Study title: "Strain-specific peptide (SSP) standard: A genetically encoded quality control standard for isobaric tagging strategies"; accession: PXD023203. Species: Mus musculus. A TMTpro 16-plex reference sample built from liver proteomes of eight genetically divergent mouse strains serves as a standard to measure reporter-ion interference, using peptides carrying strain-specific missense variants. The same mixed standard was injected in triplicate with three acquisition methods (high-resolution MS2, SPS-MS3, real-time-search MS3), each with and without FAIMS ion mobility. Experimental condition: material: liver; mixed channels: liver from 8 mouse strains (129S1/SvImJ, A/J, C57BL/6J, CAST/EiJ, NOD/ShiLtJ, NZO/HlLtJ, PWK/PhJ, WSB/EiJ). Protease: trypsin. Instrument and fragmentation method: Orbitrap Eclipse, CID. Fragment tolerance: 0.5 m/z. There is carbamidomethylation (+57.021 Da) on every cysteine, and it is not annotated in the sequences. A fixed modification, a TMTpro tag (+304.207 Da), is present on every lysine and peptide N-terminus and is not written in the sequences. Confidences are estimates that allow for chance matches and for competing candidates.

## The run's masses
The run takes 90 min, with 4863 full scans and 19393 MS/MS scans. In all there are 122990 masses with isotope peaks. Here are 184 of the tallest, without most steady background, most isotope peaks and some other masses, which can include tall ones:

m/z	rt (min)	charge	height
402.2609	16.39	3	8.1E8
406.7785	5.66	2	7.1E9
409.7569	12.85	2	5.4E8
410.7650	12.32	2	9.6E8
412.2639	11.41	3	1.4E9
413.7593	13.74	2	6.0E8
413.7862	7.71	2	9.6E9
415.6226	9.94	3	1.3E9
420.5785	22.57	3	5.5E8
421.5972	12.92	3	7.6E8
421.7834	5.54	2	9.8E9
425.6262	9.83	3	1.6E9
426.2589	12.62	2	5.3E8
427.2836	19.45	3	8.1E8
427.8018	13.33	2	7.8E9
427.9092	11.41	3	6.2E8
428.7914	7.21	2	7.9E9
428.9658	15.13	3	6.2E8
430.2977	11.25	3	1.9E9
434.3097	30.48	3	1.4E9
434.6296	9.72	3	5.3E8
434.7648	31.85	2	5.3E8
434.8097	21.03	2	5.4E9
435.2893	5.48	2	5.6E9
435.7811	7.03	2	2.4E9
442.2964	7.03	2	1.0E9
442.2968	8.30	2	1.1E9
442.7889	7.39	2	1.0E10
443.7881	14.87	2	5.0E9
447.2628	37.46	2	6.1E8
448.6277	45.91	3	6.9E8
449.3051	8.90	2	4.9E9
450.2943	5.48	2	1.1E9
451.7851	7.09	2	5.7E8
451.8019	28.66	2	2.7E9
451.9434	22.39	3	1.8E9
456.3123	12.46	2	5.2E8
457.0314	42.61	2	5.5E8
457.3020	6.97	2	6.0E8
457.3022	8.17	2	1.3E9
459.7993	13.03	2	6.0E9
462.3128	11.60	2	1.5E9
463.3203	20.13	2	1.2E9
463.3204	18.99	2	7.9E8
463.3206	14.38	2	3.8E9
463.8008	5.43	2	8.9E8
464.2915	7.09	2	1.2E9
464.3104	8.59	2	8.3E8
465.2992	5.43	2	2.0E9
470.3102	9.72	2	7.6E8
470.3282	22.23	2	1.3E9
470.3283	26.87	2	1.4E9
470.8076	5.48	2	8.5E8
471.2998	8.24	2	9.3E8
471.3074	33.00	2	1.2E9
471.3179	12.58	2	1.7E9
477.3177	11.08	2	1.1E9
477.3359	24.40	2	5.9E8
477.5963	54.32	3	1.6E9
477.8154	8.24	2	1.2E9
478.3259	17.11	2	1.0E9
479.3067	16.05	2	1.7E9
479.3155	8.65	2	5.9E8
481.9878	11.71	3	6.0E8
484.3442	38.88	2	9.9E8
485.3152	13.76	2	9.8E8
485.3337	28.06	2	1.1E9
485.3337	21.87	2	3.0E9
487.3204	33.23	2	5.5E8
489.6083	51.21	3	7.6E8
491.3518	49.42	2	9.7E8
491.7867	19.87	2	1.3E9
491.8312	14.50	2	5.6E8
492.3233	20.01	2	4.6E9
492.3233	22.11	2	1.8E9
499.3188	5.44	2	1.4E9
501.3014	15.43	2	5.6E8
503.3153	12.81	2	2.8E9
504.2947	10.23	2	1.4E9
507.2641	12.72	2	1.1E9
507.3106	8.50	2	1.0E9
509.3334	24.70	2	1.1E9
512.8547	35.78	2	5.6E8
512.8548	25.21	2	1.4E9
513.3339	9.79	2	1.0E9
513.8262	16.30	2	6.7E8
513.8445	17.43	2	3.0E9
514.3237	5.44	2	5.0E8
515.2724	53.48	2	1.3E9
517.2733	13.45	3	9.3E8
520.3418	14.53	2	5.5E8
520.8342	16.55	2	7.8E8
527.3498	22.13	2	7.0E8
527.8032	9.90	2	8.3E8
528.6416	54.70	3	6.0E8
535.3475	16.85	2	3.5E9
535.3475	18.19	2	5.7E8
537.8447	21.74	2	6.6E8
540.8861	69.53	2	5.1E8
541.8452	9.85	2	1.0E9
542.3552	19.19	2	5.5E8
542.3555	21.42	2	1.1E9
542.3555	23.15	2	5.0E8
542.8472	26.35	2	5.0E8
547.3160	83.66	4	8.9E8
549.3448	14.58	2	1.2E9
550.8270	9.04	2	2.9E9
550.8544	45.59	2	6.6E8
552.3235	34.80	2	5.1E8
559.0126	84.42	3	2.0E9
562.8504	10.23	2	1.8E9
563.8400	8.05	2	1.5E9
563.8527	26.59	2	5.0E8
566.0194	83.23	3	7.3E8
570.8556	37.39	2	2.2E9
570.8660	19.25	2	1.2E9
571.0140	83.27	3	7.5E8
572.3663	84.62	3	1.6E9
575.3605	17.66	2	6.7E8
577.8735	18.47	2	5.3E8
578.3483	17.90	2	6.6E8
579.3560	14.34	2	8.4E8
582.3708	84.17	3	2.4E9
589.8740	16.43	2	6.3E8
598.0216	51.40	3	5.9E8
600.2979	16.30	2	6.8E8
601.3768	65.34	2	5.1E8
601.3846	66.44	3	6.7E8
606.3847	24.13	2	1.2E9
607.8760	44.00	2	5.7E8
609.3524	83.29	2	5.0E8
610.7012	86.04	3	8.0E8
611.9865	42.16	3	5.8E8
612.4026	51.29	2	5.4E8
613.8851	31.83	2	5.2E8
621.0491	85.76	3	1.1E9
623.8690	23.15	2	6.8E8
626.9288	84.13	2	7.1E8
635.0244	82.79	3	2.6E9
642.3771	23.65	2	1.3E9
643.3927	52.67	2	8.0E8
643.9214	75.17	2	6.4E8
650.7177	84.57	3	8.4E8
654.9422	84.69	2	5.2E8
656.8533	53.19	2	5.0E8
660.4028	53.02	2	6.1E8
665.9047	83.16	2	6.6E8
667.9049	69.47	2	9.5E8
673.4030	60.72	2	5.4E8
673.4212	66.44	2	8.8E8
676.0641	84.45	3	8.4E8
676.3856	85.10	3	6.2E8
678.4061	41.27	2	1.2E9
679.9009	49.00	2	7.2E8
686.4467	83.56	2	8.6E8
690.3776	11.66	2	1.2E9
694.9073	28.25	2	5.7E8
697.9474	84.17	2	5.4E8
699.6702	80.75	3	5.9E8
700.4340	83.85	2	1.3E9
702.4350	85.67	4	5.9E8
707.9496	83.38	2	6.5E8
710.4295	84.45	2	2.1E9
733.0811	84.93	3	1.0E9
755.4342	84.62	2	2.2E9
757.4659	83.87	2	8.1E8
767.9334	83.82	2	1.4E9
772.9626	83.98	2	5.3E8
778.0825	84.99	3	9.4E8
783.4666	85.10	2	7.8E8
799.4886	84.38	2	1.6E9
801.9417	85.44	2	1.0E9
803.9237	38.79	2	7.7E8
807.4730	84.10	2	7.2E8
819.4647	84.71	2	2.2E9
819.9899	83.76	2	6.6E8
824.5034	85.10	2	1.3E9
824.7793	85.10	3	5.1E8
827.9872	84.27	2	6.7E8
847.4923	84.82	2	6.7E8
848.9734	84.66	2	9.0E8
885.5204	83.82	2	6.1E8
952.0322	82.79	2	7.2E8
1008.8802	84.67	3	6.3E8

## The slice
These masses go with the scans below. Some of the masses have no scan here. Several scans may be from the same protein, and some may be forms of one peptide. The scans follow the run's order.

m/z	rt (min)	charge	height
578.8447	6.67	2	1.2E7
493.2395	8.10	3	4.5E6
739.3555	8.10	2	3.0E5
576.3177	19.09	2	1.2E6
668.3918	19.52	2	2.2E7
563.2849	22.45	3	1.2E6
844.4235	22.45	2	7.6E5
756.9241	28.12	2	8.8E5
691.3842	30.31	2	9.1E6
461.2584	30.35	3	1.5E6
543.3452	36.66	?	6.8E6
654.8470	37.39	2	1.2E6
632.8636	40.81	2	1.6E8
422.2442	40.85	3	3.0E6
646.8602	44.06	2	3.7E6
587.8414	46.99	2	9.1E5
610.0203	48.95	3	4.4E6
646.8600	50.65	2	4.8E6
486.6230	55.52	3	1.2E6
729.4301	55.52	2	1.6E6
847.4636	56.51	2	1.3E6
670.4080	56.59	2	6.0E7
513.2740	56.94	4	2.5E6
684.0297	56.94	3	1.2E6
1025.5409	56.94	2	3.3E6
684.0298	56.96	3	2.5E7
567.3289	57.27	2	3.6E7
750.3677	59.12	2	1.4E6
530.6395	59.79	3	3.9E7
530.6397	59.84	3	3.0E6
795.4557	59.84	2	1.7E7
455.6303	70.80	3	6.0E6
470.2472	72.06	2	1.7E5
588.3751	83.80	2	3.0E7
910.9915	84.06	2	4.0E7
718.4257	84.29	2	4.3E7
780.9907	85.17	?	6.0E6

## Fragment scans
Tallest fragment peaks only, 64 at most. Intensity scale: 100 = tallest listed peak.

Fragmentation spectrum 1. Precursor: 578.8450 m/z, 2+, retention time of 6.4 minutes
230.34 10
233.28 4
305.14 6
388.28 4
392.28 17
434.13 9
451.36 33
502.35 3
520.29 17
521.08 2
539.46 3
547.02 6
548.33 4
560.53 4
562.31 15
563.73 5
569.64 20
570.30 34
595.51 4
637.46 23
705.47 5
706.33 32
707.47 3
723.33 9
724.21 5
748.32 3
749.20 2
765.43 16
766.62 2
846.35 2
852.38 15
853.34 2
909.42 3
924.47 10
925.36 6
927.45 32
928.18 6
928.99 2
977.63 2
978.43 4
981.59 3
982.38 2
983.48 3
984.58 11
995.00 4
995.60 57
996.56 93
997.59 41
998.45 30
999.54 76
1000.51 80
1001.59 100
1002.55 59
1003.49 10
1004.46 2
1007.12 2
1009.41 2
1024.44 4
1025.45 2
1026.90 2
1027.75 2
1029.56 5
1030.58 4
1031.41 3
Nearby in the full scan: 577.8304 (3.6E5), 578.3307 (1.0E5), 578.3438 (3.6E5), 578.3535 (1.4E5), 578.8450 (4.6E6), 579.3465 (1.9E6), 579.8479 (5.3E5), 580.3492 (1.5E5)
Identified fragments: no assignments
Peptide call: unidentified

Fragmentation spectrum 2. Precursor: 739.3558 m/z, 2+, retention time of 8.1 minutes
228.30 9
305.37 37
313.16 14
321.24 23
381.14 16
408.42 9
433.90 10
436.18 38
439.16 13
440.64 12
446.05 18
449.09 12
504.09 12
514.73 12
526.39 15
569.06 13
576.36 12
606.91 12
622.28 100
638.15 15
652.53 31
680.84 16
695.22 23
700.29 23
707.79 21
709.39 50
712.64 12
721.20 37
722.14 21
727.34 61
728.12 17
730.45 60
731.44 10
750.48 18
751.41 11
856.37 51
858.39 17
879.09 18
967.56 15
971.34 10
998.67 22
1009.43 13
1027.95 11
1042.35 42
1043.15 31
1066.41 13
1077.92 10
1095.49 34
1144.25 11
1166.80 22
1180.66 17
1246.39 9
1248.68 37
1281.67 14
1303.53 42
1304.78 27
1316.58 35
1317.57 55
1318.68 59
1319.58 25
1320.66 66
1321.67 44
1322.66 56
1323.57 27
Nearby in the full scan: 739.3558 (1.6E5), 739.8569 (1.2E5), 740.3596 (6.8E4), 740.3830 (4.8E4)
Identified fragments:
y7 727.34
y8 +E 856.37
y9 +D 971.34
y10 +A 1042.35
b1 +M 436.18
b3 +AD 622.28
b8 1095.49
b10 +AH 1303.53
b10++ 652.53
precursor-H2O++ 730.45
y10 13C 1043.15
Peptide call: MADEAGSEAHR, probability 99%
Protein: Fibrinogen alpha chain (Fga, E9PV24)

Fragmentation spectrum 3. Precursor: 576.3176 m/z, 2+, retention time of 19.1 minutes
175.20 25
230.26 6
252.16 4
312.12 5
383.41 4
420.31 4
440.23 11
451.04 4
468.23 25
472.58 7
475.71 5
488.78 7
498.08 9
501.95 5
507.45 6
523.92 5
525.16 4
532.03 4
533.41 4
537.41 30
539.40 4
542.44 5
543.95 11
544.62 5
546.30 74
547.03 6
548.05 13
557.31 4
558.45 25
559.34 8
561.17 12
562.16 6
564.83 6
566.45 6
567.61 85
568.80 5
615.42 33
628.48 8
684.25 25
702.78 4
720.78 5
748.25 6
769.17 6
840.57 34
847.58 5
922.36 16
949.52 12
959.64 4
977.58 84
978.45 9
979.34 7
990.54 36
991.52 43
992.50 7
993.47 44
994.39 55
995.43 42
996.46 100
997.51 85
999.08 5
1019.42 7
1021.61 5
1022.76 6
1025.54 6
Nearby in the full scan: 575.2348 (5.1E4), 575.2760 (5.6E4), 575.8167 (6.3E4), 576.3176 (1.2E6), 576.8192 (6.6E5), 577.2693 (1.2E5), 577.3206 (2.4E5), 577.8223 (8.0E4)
Identified fragments:
y1 +R 175.20
y2 +H 312.12
y3 +A 383.41
y4 +G 440.23
y5 +P 537.41
y6 +F 684.25
b1 +Y 468.23
b2 +F 615.42
b5 +PGA 840.57
b6 +H 977.58
b6-H2O 959.64
a6 949.52
precursor-H2O++ 567.61
b6 13C 978.45
Peptide call: YFPGAHR, probability 99%
Protein: Cytochrome P450 2B10 (Cyp2b10, P12791) (or a close relative)

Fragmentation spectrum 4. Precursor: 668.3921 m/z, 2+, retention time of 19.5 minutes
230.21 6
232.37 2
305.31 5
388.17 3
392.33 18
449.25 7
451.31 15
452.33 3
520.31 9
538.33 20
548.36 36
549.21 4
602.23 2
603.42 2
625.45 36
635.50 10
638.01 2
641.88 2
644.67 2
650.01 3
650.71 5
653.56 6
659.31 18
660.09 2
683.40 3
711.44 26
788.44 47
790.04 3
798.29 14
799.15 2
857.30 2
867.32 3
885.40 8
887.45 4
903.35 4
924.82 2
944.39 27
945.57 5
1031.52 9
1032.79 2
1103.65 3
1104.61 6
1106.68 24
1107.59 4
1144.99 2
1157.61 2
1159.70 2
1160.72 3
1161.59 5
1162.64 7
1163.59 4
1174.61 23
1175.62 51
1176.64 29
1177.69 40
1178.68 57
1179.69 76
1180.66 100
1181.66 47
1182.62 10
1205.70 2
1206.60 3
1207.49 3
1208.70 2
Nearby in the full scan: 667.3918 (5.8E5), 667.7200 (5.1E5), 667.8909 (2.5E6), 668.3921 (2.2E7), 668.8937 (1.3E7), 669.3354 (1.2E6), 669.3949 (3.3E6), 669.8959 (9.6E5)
Identified fragments:
y1 +K 451.31
y2 +S 538.33
y3 +S 625.45
y4 +Y 788.44
y5 +V 887.45
y6 +G 944.39
b1 +S 392.33
b2 +G 449.25
b3 +V 548.36
b4 +Y 711.44
b5 +S 798.29
b6 +S 885.40
b6-H2O 867.32
a4 683.40
a3 or y2-H2O 520.31
precursor-H2O++ 659.31
y1 13C 452.33
b3 13C 549.21
b5 13C 799.15
y6 13C 945.57
Peptide call: SGVYSSK, probability 99%
Protein: Pro-cathepsin H (Ctsh, P49935)

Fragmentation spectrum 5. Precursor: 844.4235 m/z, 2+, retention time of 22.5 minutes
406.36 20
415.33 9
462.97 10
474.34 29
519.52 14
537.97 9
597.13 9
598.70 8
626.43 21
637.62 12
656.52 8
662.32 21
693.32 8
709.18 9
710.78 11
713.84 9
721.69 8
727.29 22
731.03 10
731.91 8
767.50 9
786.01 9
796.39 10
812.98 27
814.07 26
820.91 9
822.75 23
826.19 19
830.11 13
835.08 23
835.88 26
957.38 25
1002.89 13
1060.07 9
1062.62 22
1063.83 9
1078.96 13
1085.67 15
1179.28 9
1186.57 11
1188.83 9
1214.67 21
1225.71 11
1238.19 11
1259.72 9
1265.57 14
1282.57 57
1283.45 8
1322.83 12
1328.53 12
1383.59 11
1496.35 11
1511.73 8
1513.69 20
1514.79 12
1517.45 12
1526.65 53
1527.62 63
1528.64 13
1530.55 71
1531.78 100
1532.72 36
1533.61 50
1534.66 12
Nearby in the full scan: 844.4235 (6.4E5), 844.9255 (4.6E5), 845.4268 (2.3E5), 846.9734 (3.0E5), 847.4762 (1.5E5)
Identified fragments:
y4 474.34
y9 1062.62
y10 +Y 1225.71
y11 +G 1282.57
b1 +T 406.36
b3 +GY 626.43
b7 1085.67
b8 +E 1214.67
b11 +NGQ 1513.69
y11 13C 1283.45
b11 13C 1514.79
Peptide call: TGYTMVQENGQR, probability 99%
Protein: RNA-binding protein 47 (Rbm47, Q91WT8)

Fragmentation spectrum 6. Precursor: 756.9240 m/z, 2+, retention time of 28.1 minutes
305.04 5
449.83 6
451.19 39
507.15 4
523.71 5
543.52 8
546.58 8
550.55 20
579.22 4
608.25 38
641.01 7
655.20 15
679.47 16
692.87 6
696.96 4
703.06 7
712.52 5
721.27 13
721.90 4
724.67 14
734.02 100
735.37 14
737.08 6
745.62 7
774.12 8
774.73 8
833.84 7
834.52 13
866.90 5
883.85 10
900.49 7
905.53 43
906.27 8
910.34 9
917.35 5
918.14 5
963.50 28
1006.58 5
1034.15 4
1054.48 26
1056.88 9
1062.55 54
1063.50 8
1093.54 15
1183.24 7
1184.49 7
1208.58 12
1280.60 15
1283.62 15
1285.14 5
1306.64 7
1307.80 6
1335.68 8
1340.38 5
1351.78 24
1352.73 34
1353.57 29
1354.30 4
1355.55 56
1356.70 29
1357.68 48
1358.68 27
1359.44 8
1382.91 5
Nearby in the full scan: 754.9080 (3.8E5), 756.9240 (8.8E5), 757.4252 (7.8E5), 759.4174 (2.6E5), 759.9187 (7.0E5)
Identified fragments:
y1 +K 451.19
y2 +V 550.55
y3 +E 679.47
y5 +PE 905.53
y6 +T 1006.58
y7 +S 1093.54
b2 +S(fo)S 507.15
b3 +T 608.25
b5 +PE 834.52
b6 +E 963.50
b7 +V 1062.55
b7 13C 1063.50
Peptide call: S(fo)STPEEVK, probability 80% / SS(fo)TPEEVK, probability 5%
The peaks do not settle the modification site.
Protein: Cofilin-1 (Cfl1, P18760)

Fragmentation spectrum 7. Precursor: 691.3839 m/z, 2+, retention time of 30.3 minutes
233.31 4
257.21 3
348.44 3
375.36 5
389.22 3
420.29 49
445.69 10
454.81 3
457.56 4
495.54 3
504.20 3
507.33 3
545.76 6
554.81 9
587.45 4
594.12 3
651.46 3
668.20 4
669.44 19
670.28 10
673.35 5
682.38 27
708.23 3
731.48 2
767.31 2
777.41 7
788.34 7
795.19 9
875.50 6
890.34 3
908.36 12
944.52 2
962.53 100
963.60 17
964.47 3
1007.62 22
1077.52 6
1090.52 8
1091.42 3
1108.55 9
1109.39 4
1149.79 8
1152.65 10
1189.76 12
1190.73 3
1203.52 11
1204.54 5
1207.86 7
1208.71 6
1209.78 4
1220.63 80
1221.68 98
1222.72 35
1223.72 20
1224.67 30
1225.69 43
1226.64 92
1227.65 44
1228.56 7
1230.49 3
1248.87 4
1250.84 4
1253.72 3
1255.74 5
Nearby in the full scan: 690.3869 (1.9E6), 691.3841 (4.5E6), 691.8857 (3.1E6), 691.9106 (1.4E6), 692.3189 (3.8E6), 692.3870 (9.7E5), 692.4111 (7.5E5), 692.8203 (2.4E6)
Identified fragments:
y3 +TVR 375.36
y5 +LV 587.45
y7 +GS 731.48
y8 +G 788.34
y9 +S 875.50
y10 +S 962.53
b1 +D 420.29
b2 +S 507.33
b3 +S 594.12
b4 +G 651.46
b5 +G 708.23
b6 +S 795.19
b7 +L 908.36
b8 +V 1007.62
b9 +T 1108.55
y2-NH3 257.21
y10-H2O 944.52
b6-H2O 777.41
b7-H2O 890.34
b9-H2O 1090.52
b10-H2O 1189.76
precursor-H2O++ 682.38
y10 13C 963.60
b9-H2O 13C 1091.42
b9 13C 1109.39
b10-H2O 13C 1190.73
Peptide call: DSSGGSLVTVR, probability 99%
Protein: Flavin-containing monooxygenase 5 (Fmo5, P97872)

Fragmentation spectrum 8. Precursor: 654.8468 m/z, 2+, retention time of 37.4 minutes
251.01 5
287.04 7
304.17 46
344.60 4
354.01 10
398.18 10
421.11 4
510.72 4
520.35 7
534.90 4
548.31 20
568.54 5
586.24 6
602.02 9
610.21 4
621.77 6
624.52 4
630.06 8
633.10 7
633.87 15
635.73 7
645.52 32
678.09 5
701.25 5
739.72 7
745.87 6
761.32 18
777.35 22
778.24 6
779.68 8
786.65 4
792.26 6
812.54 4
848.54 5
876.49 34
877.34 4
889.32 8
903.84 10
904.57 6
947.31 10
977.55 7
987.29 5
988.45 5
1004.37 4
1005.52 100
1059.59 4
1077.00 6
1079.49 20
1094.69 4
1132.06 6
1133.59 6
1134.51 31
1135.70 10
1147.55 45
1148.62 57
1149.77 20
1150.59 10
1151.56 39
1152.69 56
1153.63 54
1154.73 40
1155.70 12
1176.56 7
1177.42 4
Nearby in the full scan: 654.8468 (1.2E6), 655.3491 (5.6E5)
Identified fragments:
y2 +ER 304.17
y7 761.32
y8 +W 947.31
b2 +GW 548.31
b5 +SAA 777.35
b6 +V 876.49
b7 +E 1005.52
b8 +E 1134.51
y2-NH3 287.04
y5-NH3 586.24
a2 520.35
a6 848.54
a7 977.55
precursor-H2O++ 645.52
b5 13C 778.24
b6 13C 877.34
b8 13C 1135.70
Peptide call: GWSAAVEER, probability 99%
Protein: Protein 4.2 (Epb42, P49222)

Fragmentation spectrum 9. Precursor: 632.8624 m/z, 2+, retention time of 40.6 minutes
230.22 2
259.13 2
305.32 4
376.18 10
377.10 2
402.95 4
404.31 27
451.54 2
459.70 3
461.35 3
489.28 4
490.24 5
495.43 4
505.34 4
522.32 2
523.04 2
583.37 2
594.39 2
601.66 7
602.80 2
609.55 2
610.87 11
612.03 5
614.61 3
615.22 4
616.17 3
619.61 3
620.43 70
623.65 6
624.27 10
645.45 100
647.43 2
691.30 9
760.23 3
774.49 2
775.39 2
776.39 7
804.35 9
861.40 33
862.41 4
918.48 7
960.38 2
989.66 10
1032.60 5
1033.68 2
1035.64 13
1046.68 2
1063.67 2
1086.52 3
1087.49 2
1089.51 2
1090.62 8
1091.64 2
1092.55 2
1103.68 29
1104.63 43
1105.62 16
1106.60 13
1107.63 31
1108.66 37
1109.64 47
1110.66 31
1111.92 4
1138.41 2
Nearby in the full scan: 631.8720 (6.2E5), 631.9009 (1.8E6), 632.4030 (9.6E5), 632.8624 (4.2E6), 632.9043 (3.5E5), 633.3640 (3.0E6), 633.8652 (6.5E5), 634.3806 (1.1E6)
Identified fragments:
y4 461.35
y6 +AL 645.45
y8 +TD 861.40
b1 +V 404.31
b2 +T 505.34
b3 +D 620.43
b4 +A 691.30
b5 +L 804.35
b6 +N 918.48
b7 +A 989.66
b8 +T 1090.62
a1 376.18
y8 13C 862.41
b8 13C 1091.64
Peptide call: VTDALNATR, probability 99%
Protein: 60 kDa heat shock protein, mitochondrial (Hspd1, P63038)

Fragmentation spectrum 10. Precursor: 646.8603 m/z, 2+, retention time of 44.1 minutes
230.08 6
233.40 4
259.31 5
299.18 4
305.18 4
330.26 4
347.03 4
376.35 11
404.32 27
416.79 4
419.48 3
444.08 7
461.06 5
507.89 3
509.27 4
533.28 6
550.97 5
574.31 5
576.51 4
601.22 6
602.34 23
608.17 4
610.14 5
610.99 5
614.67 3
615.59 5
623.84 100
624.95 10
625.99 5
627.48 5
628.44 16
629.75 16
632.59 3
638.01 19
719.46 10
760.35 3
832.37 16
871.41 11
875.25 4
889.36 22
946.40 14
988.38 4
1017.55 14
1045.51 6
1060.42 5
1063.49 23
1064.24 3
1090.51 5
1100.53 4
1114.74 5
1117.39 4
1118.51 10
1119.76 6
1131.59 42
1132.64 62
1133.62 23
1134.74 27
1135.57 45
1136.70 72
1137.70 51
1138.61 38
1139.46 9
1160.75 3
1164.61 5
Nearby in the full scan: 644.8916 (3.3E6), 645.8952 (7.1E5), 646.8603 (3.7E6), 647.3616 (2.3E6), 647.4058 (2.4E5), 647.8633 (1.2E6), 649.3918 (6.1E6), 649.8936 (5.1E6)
Compared with scan 9, the neutral mass is about 28.00 Da heavier. Shared peaks include scan 9's b1. Shifted by that mass: scan 9's b2 to 533.28, b4 to 719.46, b5 to 832.37, b6 to 946.40, b7 to 1017.55.
Identified fragments:
y3 +ATR 347.03
y5 +LN 574.31
y7 +DA 760.35
y8 +T(fo) 889.36
b1 +V 404.32
b2 +T(fo) 533.28
b4 +DA 719.46
b5 +L 832.37
b6 +N 946.40
b7 +A 1017.55
b8 +T 1118.51
y4-NH3 444.08
y8-H2O 871.41
b8-H2O 1100.53
a1 376.35
a8 1090.51
precursor-H2O++ 638.01
Peptide call: VT(fo)DALNATR, probability 90%
Protein: 60 kDa heat shock protein, mitochondrial (Hspd1, P63038)

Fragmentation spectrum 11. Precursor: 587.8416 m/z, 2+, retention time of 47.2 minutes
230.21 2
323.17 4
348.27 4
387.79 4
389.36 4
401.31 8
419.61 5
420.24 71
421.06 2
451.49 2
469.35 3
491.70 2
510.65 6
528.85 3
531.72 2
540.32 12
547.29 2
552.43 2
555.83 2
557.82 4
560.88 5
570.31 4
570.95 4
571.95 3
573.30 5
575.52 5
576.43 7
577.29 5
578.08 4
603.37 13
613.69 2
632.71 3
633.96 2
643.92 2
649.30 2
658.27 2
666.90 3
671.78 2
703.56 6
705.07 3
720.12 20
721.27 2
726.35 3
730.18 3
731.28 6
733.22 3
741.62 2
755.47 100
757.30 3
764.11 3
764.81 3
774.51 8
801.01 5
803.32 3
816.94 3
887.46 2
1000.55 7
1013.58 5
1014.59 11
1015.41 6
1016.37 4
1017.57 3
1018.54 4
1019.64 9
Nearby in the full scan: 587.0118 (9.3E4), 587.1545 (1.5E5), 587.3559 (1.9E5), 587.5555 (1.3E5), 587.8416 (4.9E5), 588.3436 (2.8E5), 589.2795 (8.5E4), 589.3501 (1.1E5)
Identified fragments:
y3 +ILR 401.31
y6 +PQE 755.47
b1 +D 420.24
b4 +PQE 774.51
b5 +I 887.46
b6 +L 1000.55
b4-NH3 757.30
b1 13C 421.06
Peptide call: DPQEILR, probability 90%
Protein: Cholinesterase (Bche, Q03311)

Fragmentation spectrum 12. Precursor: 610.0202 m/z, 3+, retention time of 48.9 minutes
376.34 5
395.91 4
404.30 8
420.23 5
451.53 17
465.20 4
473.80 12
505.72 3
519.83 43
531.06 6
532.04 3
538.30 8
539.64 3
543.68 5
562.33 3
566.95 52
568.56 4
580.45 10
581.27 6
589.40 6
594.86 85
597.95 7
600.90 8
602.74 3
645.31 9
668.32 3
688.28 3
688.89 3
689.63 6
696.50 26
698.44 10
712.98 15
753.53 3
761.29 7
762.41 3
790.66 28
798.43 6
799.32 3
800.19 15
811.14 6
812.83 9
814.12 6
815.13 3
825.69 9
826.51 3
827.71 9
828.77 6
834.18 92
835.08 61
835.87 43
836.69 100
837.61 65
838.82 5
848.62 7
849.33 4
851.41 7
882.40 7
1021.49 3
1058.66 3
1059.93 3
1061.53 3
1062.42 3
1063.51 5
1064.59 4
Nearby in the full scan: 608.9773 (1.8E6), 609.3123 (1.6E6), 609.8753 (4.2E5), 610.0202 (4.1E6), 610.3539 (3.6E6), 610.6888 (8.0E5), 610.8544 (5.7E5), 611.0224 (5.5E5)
Identified fragments:
y1 +K 451.53
y2 +T(fo) 580.45
y4 +PL 790.66
y5++ +R 473.80
y6++ +E 538.30
y7++ +G 566.95
y9++ +YE 712.98
b1 +V 404.30
b3 +YE 696.50
b4 +G 753.53
b5 +E 882.40
b6++ +R 519.83
b7++ +P 568.56
b9++ +LT(fo) 689.63
a1 376.34
Peptide call: VYEGERPLT(fo)K, probability 90%
Protein: Endoplasmic reticulum chaperone BiP (Hspa5, P20029)

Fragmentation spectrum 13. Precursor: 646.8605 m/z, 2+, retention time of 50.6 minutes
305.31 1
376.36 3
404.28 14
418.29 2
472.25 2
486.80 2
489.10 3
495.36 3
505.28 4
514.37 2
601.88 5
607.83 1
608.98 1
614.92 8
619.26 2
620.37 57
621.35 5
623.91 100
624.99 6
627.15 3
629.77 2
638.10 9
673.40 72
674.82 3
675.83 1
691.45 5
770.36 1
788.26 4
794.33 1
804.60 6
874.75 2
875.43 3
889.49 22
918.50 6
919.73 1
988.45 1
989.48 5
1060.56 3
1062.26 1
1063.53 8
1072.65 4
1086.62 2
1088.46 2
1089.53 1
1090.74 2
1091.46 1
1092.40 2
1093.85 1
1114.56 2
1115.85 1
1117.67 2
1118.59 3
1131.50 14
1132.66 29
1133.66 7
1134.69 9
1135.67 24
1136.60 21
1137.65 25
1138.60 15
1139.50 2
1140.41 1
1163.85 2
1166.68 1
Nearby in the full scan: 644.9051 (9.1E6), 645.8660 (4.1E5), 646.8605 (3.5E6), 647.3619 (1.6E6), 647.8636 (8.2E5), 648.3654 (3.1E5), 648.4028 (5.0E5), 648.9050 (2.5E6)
The same precursor as scan 10, but 7 min later. A modification may sit on another residue here, which would move the fragments between the two sites. Shared peaks include that scan's b1, b8 and y8.
Identified fragments:
y4 489.10
y6 +AL 673.40
y7 +D 788.26
y8 +T 889.49
b1 +V 404.28
b2 +T 505.28
b3 +D 620.37
b4 +A 691.45
b5 +L 804.60
b6 +N 918.50
b7 +A 989.48
b8 +T(fo) 1118.59
a1 376.36
precursor-H2O++ 638.10
b3 13C 621.35
Peptide call: VTDALNAT(fo)R, probability 85%
Protein: 60 kDa heat shock protein, mitochondrial (Hspd1, P63038)

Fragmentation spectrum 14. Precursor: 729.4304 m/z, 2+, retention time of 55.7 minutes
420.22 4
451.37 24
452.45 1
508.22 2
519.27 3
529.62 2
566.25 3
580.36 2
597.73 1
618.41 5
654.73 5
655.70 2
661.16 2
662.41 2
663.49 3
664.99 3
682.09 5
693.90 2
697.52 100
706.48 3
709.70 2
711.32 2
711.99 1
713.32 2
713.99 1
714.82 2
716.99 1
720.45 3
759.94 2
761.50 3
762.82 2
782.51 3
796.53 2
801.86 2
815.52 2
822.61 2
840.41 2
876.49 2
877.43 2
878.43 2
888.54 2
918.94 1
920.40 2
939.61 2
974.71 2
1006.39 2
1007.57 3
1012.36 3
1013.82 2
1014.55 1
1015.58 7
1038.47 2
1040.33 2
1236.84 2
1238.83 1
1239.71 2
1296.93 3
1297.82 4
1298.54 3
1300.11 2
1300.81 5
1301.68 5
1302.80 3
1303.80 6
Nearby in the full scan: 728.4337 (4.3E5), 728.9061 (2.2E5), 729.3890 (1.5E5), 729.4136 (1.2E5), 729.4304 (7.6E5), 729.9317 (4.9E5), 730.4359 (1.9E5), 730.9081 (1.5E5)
Identified fragments:
y1 +K 451.37
y4 +LM(ox)E 840.41
y5 +V 939.61
b1 +D 420.22
b2 +V 519.27
b3 +V 618.41
b5 +LM(ox) 878.43
b6 +E 1007.57
precursor-H2O++ 720.45
y1 13C 452.45
Peptide call: DVVLM(ox)EK, probability 95%
Protein: Dimethylglycine dehydrogenase, mitochondrial (Dmgdh, Q9DBT9)

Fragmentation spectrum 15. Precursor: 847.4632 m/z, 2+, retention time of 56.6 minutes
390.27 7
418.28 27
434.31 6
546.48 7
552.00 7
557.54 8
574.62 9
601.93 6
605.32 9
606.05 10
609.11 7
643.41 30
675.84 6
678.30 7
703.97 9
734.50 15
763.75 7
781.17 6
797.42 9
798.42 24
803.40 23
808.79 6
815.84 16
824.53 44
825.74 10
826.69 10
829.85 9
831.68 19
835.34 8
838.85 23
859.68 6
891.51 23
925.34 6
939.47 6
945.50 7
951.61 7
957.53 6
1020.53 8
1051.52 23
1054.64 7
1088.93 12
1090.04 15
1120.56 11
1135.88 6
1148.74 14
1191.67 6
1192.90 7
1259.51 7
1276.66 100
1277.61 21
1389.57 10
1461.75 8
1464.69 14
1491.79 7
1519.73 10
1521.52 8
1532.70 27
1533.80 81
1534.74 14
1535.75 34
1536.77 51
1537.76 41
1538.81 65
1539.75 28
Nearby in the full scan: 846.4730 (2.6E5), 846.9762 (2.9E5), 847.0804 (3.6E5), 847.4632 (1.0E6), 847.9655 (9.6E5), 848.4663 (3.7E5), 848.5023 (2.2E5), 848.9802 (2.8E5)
Identified fragments:
y8 891.51
y10 +T(fo)Q 1148.74
y11 +Q 1276.66
b1 +I 418.28
b2 +Q 546.48
b4 +T(fo)Q 803.40
b6 +PG 957.53
b7 +Y 1120.56
b8 +A 1191.67
b11 +NTL 1519.73
b6-H2O 939.47
a1 390.27
a11 1491.79
y11 13C 1277.61
Peptide call: IQT(fo)QPGYANTLR, probability 90%
Protein: Solute carrier family 25 member 3 (Slc25a3, Q8VEM8)

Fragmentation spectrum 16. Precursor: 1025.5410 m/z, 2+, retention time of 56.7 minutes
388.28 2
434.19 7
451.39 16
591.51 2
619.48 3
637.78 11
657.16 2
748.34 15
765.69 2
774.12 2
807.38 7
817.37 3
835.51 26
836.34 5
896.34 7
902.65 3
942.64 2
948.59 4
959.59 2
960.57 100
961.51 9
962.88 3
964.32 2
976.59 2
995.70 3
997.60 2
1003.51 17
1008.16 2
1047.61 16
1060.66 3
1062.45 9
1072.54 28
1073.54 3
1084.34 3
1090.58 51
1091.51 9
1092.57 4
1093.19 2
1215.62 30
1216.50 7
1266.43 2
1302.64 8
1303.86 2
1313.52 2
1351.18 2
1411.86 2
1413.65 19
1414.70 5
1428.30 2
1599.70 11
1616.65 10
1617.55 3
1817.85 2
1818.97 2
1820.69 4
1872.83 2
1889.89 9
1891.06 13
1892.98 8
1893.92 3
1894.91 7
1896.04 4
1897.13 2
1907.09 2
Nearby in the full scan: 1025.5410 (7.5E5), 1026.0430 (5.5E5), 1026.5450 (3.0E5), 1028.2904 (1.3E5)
Identified fragments:
y1 +K 451.39
y5 960.57
y6 +S 1047.61
y8 +PA 1215.62
y9 +S 1302.64
y12 +GQE 1616.65
b4 748.34
b5 +S 835.51
b7 +PA 1003.51
b8 +S 1090.58
b11 +PPE 1413.65
b12 +W 1599.70
y5-H2O 942.64
b5-H2O 817.37
b8-H2O 1072.54
a5 807.38
a8 1062.45
b5 13C 836.34
y5 13C 961.51
b8 13C 1091.51
y8 13C 1216.50
y12 13C 1617.55
Peptide call: EGQESPASPPEWK, probability 99%
Protein: Dimethylglycine dehydrogenase, mitochondrial (Dmgdh, Q9DBT9)

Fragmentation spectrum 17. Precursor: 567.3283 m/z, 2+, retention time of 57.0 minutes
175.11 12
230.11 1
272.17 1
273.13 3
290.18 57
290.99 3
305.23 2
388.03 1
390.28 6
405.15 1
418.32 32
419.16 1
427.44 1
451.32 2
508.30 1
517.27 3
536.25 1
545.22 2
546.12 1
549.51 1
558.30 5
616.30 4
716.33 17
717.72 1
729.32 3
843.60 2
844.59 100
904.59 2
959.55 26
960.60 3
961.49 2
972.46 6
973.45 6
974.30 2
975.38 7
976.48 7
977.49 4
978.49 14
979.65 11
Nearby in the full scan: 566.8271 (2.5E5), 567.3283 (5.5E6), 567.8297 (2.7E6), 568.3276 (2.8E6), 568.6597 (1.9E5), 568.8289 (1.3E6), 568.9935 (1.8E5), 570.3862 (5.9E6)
Identified fragments:
y1 +R 175.11
y2 +D 290.18
y3 +D 405.15
y6 +PTL 716.33
b1 +L 418.32
b3 +PT 616.30
b5 +LD 844.59
b6 +D 959.55
y2-NH3 273.13
a1 390.28
precursor-H2O++ 558.30
b1 13C 419.16
b6 13C 960.60
Peptide call: LPTLDDR, probability 99%
Protein: Cytochrome P450 2B10 (Cyp2b10, P12791) (or a close relative)

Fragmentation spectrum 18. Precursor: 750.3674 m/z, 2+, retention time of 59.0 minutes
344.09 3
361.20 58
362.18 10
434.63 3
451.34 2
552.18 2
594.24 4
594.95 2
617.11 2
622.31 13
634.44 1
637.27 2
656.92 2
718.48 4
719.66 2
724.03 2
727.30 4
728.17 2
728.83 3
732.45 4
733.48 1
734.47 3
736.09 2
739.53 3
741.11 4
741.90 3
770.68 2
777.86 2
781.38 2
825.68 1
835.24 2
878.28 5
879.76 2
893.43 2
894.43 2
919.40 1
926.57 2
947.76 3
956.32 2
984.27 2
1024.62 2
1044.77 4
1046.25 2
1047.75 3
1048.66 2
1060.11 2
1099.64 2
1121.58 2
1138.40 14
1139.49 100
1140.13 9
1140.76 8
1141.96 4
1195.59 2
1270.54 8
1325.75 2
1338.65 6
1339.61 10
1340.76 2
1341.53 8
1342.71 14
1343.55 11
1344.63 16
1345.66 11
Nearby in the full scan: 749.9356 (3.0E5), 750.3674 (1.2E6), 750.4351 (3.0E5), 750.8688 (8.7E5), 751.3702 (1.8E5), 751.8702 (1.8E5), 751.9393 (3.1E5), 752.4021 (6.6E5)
Identified fragments:
y2 +WR 361.20
y7 878.28
y9 +PY 1138.40
b1 +G 362.18
b3 +PY 622.31
b6 +PSS 893.43
b8 +MD 1139.49
y2-NH3 344.09
a3 594.24
Peptide call: GPYPSSMDWR, probability 99%
Protein: Pro-cathepsin H (Ctsh, P49935)

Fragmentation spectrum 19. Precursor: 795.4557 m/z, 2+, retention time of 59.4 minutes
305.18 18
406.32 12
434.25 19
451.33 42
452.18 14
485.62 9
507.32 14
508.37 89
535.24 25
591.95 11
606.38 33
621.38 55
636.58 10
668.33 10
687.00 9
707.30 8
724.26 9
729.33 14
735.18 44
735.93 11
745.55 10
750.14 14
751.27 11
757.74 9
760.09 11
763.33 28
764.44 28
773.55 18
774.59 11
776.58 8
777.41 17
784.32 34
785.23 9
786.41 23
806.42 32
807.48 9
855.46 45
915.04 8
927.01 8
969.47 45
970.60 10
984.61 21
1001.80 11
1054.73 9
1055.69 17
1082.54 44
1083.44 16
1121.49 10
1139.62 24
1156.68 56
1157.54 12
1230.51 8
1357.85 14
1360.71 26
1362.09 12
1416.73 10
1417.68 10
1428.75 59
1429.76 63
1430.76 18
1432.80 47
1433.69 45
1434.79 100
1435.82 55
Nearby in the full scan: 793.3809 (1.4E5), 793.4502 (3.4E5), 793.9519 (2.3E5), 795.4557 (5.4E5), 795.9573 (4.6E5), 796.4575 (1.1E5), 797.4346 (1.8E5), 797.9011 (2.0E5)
Identified fragments:
y1 +K 451.33
y2 +G 508.37
y3 +L 621.38
y4 +Y 784.32
y5 +A 855.46
y6 +E 984.61
y7 +A 1055.69
y8 +T 1156.68
b1 +E 434.25
b2 +T 535.24
b3 +A 606.38
b5 +EA 806.42
b6 +Y 969.47
b7 +L 1082.54
b8 +G 1139.62
b8-H2O 1121.49
a1 406.32
a2 507.32
precursor-H2O++ 786.41
y1 13C 452.18
y4 13C 785.23
b5 13C 807.48
b6 13C 970.60
b7 13C 1083.44
y8 13C 1157.54
Peptide call: ETAEAYLGK, probability 99%
Protein: Endoplasmic reticulum chaperone BiP (Hspa5, P20029)

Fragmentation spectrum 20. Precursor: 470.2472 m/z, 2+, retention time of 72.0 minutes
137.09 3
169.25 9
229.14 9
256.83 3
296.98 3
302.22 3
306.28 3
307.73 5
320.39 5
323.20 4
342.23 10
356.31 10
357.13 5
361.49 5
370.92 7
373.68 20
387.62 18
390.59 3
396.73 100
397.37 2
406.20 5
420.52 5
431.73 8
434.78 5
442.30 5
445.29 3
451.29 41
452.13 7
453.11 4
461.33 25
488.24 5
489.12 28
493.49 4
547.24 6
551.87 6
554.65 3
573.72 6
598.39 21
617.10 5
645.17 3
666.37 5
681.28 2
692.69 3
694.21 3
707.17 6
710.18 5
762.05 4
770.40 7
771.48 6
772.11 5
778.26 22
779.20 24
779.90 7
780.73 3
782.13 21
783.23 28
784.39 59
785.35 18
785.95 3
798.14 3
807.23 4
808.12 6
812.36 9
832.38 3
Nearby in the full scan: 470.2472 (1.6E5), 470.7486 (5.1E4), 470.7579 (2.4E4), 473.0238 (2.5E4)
Identified fragments: no assignments
Peptide call: unassigned

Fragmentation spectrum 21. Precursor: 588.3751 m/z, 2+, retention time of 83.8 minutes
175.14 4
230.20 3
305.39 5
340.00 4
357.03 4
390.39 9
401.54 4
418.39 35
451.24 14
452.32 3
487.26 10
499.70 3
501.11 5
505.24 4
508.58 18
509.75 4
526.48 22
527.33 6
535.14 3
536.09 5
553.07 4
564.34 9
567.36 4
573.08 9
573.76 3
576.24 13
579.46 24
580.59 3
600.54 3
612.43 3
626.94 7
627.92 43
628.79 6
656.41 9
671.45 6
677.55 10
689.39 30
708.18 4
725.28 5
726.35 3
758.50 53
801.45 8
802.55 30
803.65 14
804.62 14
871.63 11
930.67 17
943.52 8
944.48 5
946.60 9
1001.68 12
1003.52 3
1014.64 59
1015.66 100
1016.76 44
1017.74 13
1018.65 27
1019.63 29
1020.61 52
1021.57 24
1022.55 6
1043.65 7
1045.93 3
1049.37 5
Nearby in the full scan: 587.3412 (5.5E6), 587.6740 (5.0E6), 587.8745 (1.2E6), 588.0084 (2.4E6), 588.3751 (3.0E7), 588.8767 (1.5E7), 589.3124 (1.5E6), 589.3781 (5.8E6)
Identified fragments:
y1 +R 175.14
y5 600.54
y7 +SA 758.50
b1 +I 418.39
b2 +S 505.24
b3 +A 576.24
b4 +L 689.39
b5 +L 802.55
b6 +Q 930.67
b7 +A 1001.68
a1 390.39
y4 or b2-H2O 487.26
precursor-H2O++ 579.46
b5 13C 803.65
Peptide call: ISALLQAR, probability 99%
Protein: N-fatty-acyl-amino acid synthase/hydrolase PM20D1 (Pm20d1, Q8C165)

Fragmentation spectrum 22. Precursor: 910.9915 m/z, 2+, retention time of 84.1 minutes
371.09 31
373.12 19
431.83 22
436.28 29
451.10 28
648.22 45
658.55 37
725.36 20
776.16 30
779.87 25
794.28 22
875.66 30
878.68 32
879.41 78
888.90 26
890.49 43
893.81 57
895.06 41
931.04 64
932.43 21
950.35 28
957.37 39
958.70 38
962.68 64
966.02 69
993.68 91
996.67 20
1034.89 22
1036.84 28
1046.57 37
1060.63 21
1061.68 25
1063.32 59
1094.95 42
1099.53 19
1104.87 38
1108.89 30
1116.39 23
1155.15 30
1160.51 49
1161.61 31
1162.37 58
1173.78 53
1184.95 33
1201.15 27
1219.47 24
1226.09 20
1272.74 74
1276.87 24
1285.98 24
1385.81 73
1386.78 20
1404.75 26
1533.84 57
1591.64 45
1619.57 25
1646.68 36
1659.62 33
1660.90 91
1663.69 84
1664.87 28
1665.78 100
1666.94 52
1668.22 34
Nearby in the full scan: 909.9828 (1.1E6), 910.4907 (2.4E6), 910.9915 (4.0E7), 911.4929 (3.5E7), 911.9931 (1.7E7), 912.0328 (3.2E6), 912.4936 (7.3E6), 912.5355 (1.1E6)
Identified fragments:
y5 658.55
y9 1173.78
y10 +V 1272.74
y11 +L 1385.81
b1 +M 436.28
b8 1276.87
b9 +Q 1404.75
b10 +E 1533.84
Peptide call: MLVQEEELQEIR, probability 99%
Protein: NADPH-dependent 3-keto-steroid reductase Hsd3b5 (Hsd3b5, Q61694) (or a close relative)

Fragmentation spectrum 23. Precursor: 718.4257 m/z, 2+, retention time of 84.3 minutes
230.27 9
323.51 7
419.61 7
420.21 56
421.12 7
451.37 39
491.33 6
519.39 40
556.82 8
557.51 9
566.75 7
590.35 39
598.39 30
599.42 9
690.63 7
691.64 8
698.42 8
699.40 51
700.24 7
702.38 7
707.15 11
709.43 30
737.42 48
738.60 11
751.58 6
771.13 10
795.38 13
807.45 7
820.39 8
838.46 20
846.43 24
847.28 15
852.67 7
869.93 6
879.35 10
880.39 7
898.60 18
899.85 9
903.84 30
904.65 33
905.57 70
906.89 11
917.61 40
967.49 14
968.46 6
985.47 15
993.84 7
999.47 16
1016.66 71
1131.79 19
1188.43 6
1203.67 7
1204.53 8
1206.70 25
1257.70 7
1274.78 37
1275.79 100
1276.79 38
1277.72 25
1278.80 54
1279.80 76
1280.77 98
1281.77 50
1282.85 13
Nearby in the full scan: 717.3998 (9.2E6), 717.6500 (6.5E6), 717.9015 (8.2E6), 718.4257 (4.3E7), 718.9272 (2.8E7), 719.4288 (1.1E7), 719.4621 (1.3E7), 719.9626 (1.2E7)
Identified fragments:
y1 +K 451.37
y2 +F 598.39
y3 +T 699.40
y4 +F 846.43
y5 +A 917.61
y6 +V 1016.66
b1 +D 420.21
b2 +V 519.39
b3 +A 590.35
b4 +F 737.42
b5 +T 838.46
b6 +F 985.47
b5-H2O 820.39
b6-H2O 967.49
a2 491.33
precursor-H2O++ 709.43
b1 13C 421.12
y2 13C 599.42
y3 13C 700.24
b4 13C 738.60
y4 13C 847.28
b6-H2O 13C 968.46
Peptide call: DVAFTFK, probability 99%
Protein: Long-chain fatty acid transport protein 5 (Slc27a5, Q4LDG0)

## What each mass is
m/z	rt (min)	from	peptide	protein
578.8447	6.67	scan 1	no label	-
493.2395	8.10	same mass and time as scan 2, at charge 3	MADEAGSEAHR	Fga
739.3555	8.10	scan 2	MADEAGSEAHR	Fga
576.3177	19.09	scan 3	YFPGAHR	Cyp2b10 (or a close relative)
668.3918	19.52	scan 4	SGVYSSK	Ctsh
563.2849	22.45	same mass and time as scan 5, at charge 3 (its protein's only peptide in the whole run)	TGYTMVQENGQR	Rbm47 (rests on one peptide)
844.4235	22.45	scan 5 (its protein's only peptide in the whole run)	TGYTMVQENGQR	Rbm47 (rests on one peptide)
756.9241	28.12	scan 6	S(fo)STPEEVK (site uncertain)	Cfl1
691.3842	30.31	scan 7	DSSGGSLVTVR	Fmo5
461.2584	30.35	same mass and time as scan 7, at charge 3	DSSGGSLVTVR	Fmo5
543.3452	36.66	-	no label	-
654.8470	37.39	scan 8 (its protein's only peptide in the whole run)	GWSAAVEER	Epb42 (rests on one peptide)
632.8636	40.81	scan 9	VTDALNATR	Hspd1
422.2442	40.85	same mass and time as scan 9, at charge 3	VTDALNATR	Hspd1
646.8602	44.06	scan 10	VT(fo)DALNATR	Hspd1
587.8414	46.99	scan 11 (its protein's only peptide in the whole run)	DPQEILR	Bche (rests on one peptide)
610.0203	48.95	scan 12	VYEGERPLT(fo)K	Hspa5
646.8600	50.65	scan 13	VTDALNAT(fo)R	Hspd1
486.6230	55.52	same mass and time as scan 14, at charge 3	DVVLM(ox)EK	Dmgdh
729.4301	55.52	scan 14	DVVLM(ox)EK	Dmgdh
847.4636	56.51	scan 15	IQT(fo)QPGYANTLR	Slc25a3
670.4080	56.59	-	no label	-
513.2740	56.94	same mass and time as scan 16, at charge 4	EGQESPASPPEWK	Dmgdh
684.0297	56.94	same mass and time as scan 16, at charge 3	EGQESPASPPEWK	Dmgdh
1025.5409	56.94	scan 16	EGQESPASPPEWK	Dmgdh
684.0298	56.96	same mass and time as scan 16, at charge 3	EGQESPASPPEWK	Dmgdh
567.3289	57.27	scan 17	LPTLDDR	Cyp2b10 (or a close relative)
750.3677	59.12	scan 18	GPYPSSMDWR	Ctsh
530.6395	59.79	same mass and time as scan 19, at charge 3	ETAEAYLGK	Hspa5
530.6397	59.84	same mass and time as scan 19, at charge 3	ETAEAYLGK	Hspa5
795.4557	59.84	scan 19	ETAEAYLGK	Hspa5
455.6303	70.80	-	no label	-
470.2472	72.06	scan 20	no label	-
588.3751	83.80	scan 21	ISALLQAR	Pm20d1
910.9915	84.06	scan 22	MLVQEEELQEIR	Hsd3b5 (or a close relative)
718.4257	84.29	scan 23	DVAFTFK	Slc27a5
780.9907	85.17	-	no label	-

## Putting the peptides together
- Scans 3 and 17: 2 peptides of Cytochrome P450 2B10 (Cyp2b10, P12791). These scans cover residues 226-232 and 337-343 of its 500 residues. Each could also come from a close relative.
- Scans 4 and 18: 2 peptides of Pro-cathepsin H (Ctsh, P49935). These scans cover residues 112-121 and 262-268 of its 333 residues.
- Scans 12 and 19: 2 peptides of Endoplasmic reticulum chaperone BiP (Hspa5, P20029). These scans cover residues 156-164 and 466-475 of its 655 residues.
- Scans 14 and 16: 2 peptides of Dimethylglycine dehydrogenase, mitochondrial (Dmgdh, Q9DBT9). These scans cover residues 28-40 and 68-74 of its 869 residues.